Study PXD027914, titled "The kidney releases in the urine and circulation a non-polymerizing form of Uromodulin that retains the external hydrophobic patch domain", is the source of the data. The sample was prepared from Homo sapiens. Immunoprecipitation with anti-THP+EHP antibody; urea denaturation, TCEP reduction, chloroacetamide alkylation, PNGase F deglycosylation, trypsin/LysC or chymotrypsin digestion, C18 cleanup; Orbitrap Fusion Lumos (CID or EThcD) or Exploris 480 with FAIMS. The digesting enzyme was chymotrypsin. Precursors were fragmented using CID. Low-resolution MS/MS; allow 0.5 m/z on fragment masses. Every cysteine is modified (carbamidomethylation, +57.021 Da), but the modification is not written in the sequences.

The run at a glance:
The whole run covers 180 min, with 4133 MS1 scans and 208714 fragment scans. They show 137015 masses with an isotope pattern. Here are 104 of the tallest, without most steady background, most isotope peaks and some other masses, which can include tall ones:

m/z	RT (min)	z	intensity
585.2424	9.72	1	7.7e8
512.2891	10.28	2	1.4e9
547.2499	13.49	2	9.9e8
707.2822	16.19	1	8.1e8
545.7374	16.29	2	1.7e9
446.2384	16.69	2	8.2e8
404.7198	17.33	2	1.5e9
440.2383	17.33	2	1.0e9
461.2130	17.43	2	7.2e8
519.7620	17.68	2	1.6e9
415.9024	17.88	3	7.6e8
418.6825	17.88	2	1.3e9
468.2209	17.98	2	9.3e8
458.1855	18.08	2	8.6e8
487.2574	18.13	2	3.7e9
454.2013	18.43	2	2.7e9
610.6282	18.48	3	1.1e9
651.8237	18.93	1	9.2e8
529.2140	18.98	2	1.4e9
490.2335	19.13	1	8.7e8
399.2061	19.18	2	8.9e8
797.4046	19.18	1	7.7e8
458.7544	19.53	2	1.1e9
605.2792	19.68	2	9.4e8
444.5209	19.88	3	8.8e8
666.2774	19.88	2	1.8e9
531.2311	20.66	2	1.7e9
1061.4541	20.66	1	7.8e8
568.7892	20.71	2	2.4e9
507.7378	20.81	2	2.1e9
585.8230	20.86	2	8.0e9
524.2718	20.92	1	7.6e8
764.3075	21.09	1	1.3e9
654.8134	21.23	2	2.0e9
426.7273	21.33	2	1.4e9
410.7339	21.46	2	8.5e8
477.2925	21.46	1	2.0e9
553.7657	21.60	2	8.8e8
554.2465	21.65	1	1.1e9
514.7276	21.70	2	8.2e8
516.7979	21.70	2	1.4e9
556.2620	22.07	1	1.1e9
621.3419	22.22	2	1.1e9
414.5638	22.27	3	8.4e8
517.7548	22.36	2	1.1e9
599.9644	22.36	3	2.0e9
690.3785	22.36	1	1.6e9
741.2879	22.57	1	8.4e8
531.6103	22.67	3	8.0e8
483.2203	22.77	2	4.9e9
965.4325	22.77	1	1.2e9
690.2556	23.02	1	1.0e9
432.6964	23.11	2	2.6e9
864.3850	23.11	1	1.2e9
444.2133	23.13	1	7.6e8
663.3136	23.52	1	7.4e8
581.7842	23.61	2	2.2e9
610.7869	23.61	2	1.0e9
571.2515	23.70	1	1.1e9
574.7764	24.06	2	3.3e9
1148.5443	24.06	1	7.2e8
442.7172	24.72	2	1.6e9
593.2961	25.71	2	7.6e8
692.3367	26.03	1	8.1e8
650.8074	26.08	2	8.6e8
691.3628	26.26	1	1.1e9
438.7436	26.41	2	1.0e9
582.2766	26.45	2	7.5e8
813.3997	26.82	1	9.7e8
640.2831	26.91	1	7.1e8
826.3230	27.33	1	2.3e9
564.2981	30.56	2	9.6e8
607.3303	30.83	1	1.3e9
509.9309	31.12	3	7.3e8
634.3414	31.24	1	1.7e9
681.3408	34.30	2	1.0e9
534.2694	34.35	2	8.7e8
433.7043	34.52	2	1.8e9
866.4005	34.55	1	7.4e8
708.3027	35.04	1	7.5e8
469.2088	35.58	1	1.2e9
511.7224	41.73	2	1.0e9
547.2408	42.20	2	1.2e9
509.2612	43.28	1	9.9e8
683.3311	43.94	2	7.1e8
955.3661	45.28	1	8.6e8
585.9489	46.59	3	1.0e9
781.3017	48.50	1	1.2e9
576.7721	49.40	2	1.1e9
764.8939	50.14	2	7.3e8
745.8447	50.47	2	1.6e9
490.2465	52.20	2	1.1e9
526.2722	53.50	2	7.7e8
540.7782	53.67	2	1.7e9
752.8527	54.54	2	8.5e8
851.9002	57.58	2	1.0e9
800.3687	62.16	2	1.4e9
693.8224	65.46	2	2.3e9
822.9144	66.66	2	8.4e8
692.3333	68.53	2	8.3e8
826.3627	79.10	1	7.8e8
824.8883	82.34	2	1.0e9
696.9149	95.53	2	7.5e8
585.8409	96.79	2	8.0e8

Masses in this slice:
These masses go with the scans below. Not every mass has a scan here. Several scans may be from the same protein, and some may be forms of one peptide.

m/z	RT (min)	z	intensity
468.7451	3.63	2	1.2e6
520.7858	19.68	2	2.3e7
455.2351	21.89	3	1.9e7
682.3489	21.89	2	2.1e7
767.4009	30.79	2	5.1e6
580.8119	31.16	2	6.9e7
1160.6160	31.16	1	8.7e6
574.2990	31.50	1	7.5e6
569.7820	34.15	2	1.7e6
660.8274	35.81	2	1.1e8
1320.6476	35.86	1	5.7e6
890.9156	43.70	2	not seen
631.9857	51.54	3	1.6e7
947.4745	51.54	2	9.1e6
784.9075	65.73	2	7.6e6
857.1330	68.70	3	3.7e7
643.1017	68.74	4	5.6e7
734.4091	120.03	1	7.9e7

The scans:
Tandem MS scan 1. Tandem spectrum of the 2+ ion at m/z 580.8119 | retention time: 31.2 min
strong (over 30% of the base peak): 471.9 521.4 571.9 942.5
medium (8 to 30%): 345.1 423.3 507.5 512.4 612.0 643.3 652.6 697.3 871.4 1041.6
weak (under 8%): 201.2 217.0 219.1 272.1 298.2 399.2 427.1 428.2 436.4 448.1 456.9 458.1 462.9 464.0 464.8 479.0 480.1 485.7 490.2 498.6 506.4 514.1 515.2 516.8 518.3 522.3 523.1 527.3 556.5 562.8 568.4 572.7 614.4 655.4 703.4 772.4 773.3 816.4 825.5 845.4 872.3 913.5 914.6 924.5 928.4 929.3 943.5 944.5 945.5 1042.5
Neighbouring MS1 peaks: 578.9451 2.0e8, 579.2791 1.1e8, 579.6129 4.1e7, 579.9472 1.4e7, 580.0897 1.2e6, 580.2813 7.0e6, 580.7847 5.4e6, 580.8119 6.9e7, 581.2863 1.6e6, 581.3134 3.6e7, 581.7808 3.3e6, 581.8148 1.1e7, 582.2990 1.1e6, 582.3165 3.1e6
Rank 1: SEKLGGAEVAVT - very high, 99%
From: Alpha-2-HS-glycoprotein (AHSG, P02765)
Ions assigned:
y2 +VT: 219.1
y5 +EVA: 518.3
y8 +GGA: 703.4
y9 +L: 816.4
b2 +SE: 217.0
b3 +K: 345.1
b5 +LG: 515.2
b7 +GA: 643.3
b8 +E: 772.4
b9 +V: 871.4
b10 +A: 942.5
b10²⁺: 471.9
b11 +V: 1041.6
b11²⁺: 521.4
y3-H2O: 272.1
b10-H2O: 924.5
b11-H2O²⁺: 512.4
precursor-H2O²⁺: 571.9
b8 isotope: 773.3
b9 isotope: 872.3
b10 isotope: 943.5
b11 isotope: 1042.5

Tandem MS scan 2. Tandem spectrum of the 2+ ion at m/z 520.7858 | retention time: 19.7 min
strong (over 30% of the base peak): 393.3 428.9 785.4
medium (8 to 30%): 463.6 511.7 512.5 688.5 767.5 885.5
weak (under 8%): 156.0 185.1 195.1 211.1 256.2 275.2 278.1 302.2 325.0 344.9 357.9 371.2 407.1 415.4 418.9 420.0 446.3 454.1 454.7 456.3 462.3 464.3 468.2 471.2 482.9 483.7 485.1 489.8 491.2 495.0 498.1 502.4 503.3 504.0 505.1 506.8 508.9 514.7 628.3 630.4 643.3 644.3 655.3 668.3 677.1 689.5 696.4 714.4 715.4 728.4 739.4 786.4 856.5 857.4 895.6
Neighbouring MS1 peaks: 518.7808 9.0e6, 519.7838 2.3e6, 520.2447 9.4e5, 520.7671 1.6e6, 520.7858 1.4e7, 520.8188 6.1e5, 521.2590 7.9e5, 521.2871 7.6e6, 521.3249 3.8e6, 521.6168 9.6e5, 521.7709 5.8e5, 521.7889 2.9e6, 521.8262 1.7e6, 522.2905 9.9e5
Rank 1: LAAPPGHQLH - very high, 99%
From: Alpha-2-HS-glycoprotein (AHSG, P02765)
Ions assigned:
y1 +H: 156.0
y6: 688.5
y6²⁺: 344.9
y7 +P: 785.4
y7²⁺: 393.3
y8 +A: 856.5
y8²⁺: 428.9
y9²⁺ +A: 464.3
b2 +LA: 185.1
b3 +A: 256.2
b9: 885.5
y7-H2O: 767.5
precursor-H2O²⁺: 511.7
y6 isotope: 689.5
y7 isotope: 786.4
y8 isotope: 857.4

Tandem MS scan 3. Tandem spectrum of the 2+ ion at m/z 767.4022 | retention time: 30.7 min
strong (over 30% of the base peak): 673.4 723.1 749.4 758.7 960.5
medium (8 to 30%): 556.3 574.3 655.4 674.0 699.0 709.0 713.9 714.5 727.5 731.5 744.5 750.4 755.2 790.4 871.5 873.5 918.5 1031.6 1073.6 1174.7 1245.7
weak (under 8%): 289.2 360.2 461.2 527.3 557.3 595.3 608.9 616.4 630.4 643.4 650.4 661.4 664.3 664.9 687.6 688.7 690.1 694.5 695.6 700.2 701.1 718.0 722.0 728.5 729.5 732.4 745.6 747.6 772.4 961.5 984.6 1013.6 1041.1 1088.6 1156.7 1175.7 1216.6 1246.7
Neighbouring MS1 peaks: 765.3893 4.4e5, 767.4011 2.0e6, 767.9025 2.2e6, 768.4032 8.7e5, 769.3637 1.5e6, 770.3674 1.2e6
Rank 1: CKATLSEKLGGAEVA - very high, 99%
From: Alpha-2-HS-glycoprotein (AHSG, P02765)
Ions assigned:
y7: 616.4
y8 +K: 744.5
y9 +E: 873.5
y10 +S: 960.5
y11 +L: 1073.6
y12 +T: 1174.7
y13 +A: 1245.7
y14²⁺ +K: 687.6
b2 +CK: 289.2
b3 +A: 360.2
b4 +T: 461.2
b5 +L: 574.3
b6 +S: 661.4
b7 +E: 790.4
b8 +K: 918.5
b9 +L: 1031.6
b10 +G: 1088.6
b12 +GA: 1216.6
b13²⁺ +E: 673.4
b14²⁺ +V: 723.1
y8-NH3: 727.5
y12-H2O: 1156.7
b5-H2O: 556.3
b6-H2O: 643.4
b7-H2O: 772.4
b9-H2O: 1013.6
precursor-H2O²⁺: 758.7
y8-NH3 isotope: 728.5
y8 isotope: 745.6
y10 isotope: 961.5
y12 isotope: 1175.7
y13 isotope: 1246.7

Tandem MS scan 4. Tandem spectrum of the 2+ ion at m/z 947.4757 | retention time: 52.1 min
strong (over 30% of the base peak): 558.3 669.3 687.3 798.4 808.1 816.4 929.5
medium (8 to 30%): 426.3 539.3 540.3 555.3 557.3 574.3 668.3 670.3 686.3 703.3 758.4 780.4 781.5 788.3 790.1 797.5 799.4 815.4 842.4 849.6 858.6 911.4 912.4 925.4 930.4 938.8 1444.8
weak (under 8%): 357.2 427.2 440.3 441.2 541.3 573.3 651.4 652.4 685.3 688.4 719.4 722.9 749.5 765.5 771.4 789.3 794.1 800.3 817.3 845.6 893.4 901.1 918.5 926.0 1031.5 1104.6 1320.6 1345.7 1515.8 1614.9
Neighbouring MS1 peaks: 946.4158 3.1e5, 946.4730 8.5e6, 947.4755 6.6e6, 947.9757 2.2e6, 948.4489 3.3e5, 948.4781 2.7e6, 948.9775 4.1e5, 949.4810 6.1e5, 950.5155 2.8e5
Compared with scan 3, this peptide measures about 360.15 Da heavier. Shared peaks include that scan's b5, b7, b8, b9 and b14²⁺. Shifted by that mass: that scan's y8 to 1104.6 (y11 here), y10 to 1320.6 (y13 here).
Rank 1: CKATLSEKLGGAEVAVTC - very high, 98%
From: Alpha-2-HS-glycoprotein (AHSG, P02765)
Ions assigned:
y7: 749.5
y11: 1104.6
y13 +SE: 1320.6
b5: 574.3
b7 +SE: 790.1
b8 +K: 918.5
b9 +L: 1031.5
b11²⁺ +GG: 573.3
b13 +AE: 1345.7
b14 +V: 1444.8
b14²⁺: 722.9
b15 +A: 1515.8
b15²⁺: 758.4
b16 +V: 1614.9
b16²⁺: 808.1
y8-H2O: 788.3
b5-NH3: 557.3
b17²⁺ or y17-H2O²⁺: 858.6
precursor-H2O²⁺: 938.8
y8-H2O isotope: 789.3

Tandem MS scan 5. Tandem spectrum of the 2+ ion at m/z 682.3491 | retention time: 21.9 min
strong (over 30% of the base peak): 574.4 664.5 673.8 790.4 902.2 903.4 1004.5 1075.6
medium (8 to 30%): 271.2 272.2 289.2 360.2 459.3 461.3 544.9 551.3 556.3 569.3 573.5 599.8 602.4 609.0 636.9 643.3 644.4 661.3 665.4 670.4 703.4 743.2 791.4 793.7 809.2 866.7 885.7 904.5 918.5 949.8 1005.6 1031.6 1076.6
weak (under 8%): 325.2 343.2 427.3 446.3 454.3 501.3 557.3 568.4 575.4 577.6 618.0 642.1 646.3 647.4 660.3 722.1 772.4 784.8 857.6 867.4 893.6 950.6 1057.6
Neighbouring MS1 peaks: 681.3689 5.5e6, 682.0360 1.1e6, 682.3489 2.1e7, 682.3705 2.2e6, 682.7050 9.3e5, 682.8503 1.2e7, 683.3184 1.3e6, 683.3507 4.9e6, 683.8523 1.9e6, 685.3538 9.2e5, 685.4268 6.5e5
Relative to scan 3, this peptide measures about 170.11 Da lighter. Shared peaks include that scan's b2, b3, b4, b6, b8 and b9. Shifted by that mass: scan 3's y7 to 446.3 (y5 here), y9 to 703.4 (y7 here), y10 to 790.4 (y8 here), y12 to 1004.5 (y10 here), y13 to 1075.6 (y11 here).
Rank 1: CKATLSEKLGGAE - very high, 99%
From: Alpha-2-HS-glycoprotein (AHSG, P02765)
Ions assigned:
y5: 446.3
y7 +EK: 703.4
y8 +S: 790.4
y10 +TL: 1004.5
y11 +A: 1075.6
y12²⁺ +K: 602.4
b2 +CK: 289.2
b3 +A: 360.2
b4 +T: 461.3
b6 +LS: 661.3
b8 +EK: 918.5
b9 +L: 1031.6
b10²⁺ +G: 544.9
b11²⁺ +G: 573.5
b12²⁺ +A: 609.0
y11-H2O: 1057.6
b2-H2O: 271.2
b3-NH3: 343.2
b6-H2O: 643.3
b5-H2O or y6-H2O: 556.3
y6 or b5: 574.4
precursor-H2O²⁺: 673.8
y8 isotope: 791.4
y10 isotope: 1005.6
y11 isotope: 1076.6

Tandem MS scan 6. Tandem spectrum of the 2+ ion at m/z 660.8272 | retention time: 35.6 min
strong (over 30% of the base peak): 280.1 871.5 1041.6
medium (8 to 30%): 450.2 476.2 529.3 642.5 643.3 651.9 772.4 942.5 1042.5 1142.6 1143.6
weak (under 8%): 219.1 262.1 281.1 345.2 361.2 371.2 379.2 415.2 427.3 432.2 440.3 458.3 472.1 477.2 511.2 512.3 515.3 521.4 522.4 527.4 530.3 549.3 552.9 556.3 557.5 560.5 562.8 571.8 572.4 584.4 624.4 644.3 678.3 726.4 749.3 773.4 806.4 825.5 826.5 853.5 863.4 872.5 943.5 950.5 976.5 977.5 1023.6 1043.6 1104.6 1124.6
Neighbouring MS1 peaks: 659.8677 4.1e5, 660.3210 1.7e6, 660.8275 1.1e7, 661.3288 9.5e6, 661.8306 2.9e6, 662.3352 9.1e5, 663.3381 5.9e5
Relative to scan 1, the neutral mass is about 160.03 Da heavier. Shared peaks include scan 1's b3, b5, b8, b9, b10 and b11. Shifted by that mass: scan 1's y2 to 379.2 (y3 here), y5 to 678.3 (y6 here), y8 to 863.4 (y9 here), y9 to 976.5 (y10 here).
Rank 1: SEKLGGAEVAVTC - very high, 99%
From: Alpha-2-HS-glycoprotein (AHSG, P02765)
Ions assigned:
y2 +TC: 280.1
y3 +V: 379.2
y4 +A: 450.2
y5 +V: 549.3
y6 +E: 678.3
y7 +A: 749.3
y8 +G: 806.4
y9 +G: 863.4
y10 +L: 976.5
y11 +K: 1104.6
y11²⁺: 552.9
b3 +SEK: 345.2
b4 +L: 458.3
b5 +G: 515.3
b6 +G: 572.4
b8 +AE: 772.4
b9 +V: 871.5
b10 +A: 942.5
b11 +V: 1041.6
b12 +T: 1142.6
y2-H2O: 262.1
y3-H2O: 361.2
y4-H2O: 432.2
b4-H2O: 440.3
b9-H2O: 853.5
b11-H2O: 1023.6
b12-H2O: 1124.6
precursor-H2O²⁺: 651.9
b8 isotope: 773.4
b9 isotope: 872.5
b10 isotope: 943.5
y10 isotope: 977.5
b11 isotope: 1042.5
b12 isotope: 1143.6

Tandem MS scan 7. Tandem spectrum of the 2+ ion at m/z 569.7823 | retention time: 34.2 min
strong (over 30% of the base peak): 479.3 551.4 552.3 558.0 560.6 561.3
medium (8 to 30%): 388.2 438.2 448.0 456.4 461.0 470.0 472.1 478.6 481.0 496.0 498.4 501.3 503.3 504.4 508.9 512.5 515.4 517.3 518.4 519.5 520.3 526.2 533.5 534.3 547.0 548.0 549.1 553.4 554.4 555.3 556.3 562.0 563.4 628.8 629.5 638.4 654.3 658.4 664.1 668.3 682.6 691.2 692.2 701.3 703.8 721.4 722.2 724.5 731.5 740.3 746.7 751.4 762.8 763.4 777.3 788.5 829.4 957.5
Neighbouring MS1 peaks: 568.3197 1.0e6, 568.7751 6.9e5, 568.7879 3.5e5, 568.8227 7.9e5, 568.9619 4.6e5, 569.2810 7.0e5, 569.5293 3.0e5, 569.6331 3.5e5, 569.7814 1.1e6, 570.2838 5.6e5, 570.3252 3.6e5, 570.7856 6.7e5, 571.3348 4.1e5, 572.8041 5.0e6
Rank 1: CNLLAEKQY - very high, 98%
From: Alpha-2-HS-glycoprotein (AHSG, P02765)
Ions assigned:
y3 +KQY: 438.2
y5 +AE: 638.4
y6 +L: 751.4
b3 +CNL: 388.2
b4 +L: 501.3
b6 +AE: 701.3
b7 +K: 829.4
b8 +Q: 957.5
b8²⁺: 479.3
b5-NH3: 555.3
precursor-H2O²⁺: 560.6

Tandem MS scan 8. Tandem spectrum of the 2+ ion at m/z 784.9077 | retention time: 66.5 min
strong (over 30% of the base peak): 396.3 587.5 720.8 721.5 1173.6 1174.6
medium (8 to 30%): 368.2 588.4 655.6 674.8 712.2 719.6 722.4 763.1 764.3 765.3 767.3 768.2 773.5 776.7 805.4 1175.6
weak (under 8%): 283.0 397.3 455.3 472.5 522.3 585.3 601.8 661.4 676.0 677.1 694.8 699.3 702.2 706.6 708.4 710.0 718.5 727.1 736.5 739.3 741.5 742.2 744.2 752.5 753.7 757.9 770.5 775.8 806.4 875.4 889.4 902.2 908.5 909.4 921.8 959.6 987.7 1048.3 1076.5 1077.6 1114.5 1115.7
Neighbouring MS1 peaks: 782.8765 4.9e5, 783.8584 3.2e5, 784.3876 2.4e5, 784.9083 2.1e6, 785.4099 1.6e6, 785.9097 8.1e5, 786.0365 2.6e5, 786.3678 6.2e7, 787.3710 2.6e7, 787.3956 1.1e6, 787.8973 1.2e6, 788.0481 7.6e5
Rank 1: GAPGLPPAGSPPDSHVL - very high, 99%
From: Alpha-2-HS-glycoprotein (AHSG, P02765)
Ions assigned:
y3 +HVL: 368.2
y4 +S: 455.3
y7 +PPD: 764.3
y9 +GS: 908.5
y11 +PA: 1076.5
y12 +P: 1173.6
y12²⁺: 587.5
y15²⁺ +PGL: 720.8
b4: 283.0
b5 +L: 396.3
b8 +PPA: 661.4
b9 +G: 718.5
b10 +S: 805.4
b13 +PPD: 1114.5
b16²⁺ +SHV: 719.6
y15-H2O²⁺: 712.2
b5 isotope: 397.3
y7 isotope: 765.3
b10 isotope: 806.4
y11 isotope: 1077.6

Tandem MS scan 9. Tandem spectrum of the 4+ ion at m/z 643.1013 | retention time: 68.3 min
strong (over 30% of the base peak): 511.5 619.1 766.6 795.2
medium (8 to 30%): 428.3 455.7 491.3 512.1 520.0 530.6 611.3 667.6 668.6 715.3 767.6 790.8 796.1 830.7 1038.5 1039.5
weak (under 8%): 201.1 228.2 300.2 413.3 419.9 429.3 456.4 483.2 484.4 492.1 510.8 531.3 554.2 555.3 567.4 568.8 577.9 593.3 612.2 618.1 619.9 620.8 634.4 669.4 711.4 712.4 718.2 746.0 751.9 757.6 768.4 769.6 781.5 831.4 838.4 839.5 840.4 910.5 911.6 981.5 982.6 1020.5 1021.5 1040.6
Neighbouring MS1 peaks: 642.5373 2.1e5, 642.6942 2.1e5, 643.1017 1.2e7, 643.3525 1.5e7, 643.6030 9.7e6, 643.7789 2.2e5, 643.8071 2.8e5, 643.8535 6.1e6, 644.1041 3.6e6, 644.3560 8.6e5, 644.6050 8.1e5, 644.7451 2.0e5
Rank 1: TVVQPSVGAAAGPVVPPCPGRIRHF - very high, 99%
From: Alpha-2-HS-glycoprotein (AHSG, P02765)
Ions assigned:
y10²⁺: 619.1
y11²⁺ +V: 668.6
y13²⁺ +PV: 766.6
y13³⁺: 511.5
y14²⁺ +G: 795.2
y14³⁺: 530.6
y15²⁺ +A: 830.7
y23³⁺: 790.8
b2 +TV: 201.1
b3 +V: 300.2
b4 +Q: 428.3
b9: 839.5
b10 +A: 910.5
b10²⁺: 455.7
b11 +A: 981.5
b11²⁺: 491.3
b12 +G: 1038.5
b12²⁺: 520.0
b14²⁺ +PV: 618.1
b15²⁺ +V: 667.6
b12-H2O: 1020.5
b12-H2O²⁺: 510.8
b4 isotope: 429.3
b9 isotope: 840.4
b10 isotope: 911.6
b11 isotope: 982.6
b12 isotope: 1039.5

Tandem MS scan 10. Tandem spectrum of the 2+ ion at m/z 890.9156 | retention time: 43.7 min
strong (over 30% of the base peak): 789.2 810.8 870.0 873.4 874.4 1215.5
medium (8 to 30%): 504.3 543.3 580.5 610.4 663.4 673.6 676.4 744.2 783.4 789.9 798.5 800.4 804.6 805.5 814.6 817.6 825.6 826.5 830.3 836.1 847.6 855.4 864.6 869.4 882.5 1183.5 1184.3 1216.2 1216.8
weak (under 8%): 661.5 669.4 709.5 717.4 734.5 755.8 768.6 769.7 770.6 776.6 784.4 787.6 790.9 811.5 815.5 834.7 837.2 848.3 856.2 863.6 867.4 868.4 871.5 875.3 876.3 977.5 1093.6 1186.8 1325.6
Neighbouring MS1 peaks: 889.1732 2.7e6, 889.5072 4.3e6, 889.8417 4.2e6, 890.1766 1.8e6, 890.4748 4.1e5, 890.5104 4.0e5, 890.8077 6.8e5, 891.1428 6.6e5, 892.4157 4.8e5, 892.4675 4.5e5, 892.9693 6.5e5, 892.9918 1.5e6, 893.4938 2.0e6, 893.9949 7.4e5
Rank 1: TDCVAKEATEAAKCNL - very low, 35%
From: Alpha-2-HS-glycoprotein (AHSG, P02765), if the peptide is right
Ions assigned:
y6: 676.4
y9 +ATE: 977.5
b7: 804.6
b15²⁺: 825.6

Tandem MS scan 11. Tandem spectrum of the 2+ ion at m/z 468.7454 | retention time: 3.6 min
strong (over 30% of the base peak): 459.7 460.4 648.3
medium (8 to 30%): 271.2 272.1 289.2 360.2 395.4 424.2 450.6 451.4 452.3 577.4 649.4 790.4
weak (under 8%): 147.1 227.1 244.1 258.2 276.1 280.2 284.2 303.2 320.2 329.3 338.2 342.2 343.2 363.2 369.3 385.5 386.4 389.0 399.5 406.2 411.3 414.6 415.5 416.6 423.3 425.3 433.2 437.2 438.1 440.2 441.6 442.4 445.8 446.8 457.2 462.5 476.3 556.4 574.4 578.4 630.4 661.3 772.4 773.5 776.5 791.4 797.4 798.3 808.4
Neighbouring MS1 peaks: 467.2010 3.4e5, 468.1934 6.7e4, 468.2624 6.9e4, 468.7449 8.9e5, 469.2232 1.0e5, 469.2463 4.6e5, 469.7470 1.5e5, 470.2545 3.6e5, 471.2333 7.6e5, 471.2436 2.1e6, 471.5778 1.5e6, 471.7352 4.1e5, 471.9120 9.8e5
Compared with scan 5, this peptide measures about 427.21 Da lighter. Recurring here: that scan's b2, b3 and b6. Moved by the same mass: scan 5's y7 to 276.1 (y2 here), y8 to 363.2 (y3 here), y10 to 577.4 (y5 here), y11 to 648.3 (y6 here).
Rank 1: CKATLSEK - very high, 99%
From: Alpha-2-HS-glycoprotein (AHSG, P02765)
Ions assigned:
y1 +K: 147.1
y2 +E: 276.1
y3 +S: 363.2
y4 +L: 476.3
y5 +T: 577.4
y6 +A: 648.3
y7 +K: 776.5
b2 +CK: 289.2
b3 +A: 360.2
b5 +TL: 574.4
b6 +S: 661.3
b7 +E: 790.4
y2-H2O: 258.2
y6-H2O: 630.4
b2-H2O: 271.2
b3-H2O: 342.2
b3-NH3: 343.2
b5-H2O: 556.4
b7-H2O: 772.4
precursor-H2O²⁺: 459.7
y5 isotope: 578.4
y6 isotope: 649.4
b7 isotope: 791.4

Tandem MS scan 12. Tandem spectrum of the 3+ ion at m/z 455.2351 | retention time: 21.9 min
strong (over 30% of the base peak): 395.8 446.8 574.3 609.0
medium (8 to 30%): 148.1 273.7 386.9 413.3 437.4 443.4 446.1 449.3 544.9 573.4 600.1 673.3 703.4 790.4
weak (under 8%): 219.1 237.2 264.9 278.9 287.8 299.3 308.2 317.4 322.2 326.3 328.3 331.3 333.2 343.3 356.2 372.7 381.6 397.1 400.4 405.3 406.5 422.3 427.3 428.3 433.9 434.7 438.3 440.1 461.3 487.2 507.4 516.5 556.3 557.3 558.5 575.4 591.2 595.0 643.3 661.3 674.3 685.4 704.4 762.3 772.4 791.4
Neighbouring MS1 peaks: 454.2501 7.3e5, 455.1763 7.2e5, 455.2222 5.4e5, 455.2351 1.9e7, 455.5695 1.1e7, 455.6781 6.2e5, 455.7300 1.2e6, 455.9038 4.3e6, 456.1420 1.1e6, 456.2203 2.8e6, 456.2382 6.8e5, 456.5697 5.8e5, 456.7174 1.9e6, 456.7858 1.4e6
Same neutral mass as scan 5, at another charge and at about the same time. Recurring here: that scan's b4, b6, b10²⁺, b11²⁺, b12²⁺, y5 and y7.
Rank 1: CKATLSEKLGGAE - very high, 99%
From: Alpha-2-HS-glycoprotein (AHSG, P02765)
Ions assigned:
y1 +E: 148.1
y2 +A: 219.1
y4 +GG: 333.2
y5 +L: 446.1
y7 +EK: 703.4
b4: 461.3
b6 +LS: 661.3
b6²⁺: 331.3
b9²⁺ +EKL: 516.5
b10²⁺ +G: 544.9
b11²⁺ +G: 573.4
b12²⁺ +A: 609.0
y9-H2O²⁺: 443.4
b6-H2O: 643.3
b12-H2O²⁺: 600.1
b7-H2O²⁺ or y8-H2O²⁺: 386.9
y8²⁺ or b7²⁺: 395.8
y6 or b5: 574.3
y8 or b7: 790.4
precursor-H2O³⁺: 449.3
y7 isotope: 704.4

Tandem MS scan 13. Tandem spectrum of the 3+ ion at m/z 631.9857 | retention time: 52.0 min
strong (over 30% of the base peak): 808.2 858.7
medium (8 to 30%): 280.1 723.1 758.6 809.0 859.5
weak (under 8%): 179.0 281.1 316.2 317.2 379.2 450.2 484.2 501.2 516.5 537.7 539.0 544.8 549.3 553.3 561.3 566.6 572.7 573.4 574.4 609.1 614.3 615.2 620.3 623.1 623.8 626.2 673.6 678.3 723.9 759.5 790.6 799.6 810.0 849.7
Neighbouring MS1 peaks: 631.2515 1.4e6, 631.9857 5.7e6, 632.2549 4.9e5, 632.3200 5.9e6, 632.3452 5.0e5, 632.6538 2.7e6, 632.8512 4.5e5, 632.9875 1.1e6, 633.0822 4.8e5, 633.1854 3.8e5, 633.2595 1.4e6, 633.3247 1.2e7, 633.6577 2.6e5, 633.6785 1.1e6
Same neutral mass as scan 4, at another charge and at about the same time. Shared peaks include scan 4's b11²⁺, b14²⁺, b15²⁺ and b16²⁺.
Rank 1: CKATLSEKLGGAEVAVTC - very high, 99%
From: Alpha-2-HS-glycoprotein (AHSG, P02765)
Ions assigned:
y2 +TC: 280.1
y4 +AV: 450.2
b11²⁺: 573.4
b13²⁺ +AE: 673.6
b14²⁺ +V: 723.1
b15²⁺ +A: 758.6
b16²⁺ +V: 808.2
b17²⁺ +T: 858.7
b17-H2O²⁺: 849.7
precursor-H2O³⁺: 626.2

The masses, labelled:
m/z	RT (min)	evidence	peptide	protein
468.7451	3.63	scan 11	CKATLSEK	AHSG
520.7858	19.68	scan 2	LAAPPGHQLH	AHSG
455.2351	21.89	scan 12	CKATLSEKLGGAE	AHSG
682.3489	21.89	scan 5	CKATLSEKLGGAE	AHSG
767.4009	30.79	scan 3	CKATLSEKLGGAEVA	AHSG
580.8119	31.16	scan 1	SEKLGGAEVAVT	AHSG
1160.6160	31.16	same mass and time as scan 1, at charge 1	SEKLGGAEVAVT	AHSG
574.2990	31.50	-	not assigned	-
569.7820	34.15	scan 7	CNLLAEKQY	AHSG
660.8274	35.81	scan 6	SEKLGGAEVAVTC	AHSG
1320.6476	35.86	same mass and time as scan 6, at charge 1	SEKLGGAEVAVTC	AHSG
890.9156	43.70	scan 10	TDCVAKEATEAAKCNL (only a guess)	AHSG, if the peptide is right
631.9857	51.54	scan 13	CKATLSEKLGGAEVAVTC	AHSG
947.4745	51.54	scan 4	CKATLSEKLGGAEVAVTC	AHSG
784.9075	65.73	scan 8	GAPGLPPAGSPPDSHVL	AHSG
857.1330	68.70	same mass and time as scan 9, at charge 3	TVVQPSVGAAAGPVVPPCPGRIRHF	AHSG
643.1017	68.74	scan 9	TVVQPSVGAAAGPVVPPCPGRIRHF	AHSG
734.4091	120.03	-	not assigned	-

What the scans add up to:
- Scans 1, 2, 3, 4, 5, 6, 7, 8, 9, 11, 12 and 13: 10 peptides of Alpha-2-HS-glycoprotein (AHSG, P02765). These scans cover residues 219-227, 230-247, 284-310 and 341-365 of its 367 residues. Scan 10 may belong here too.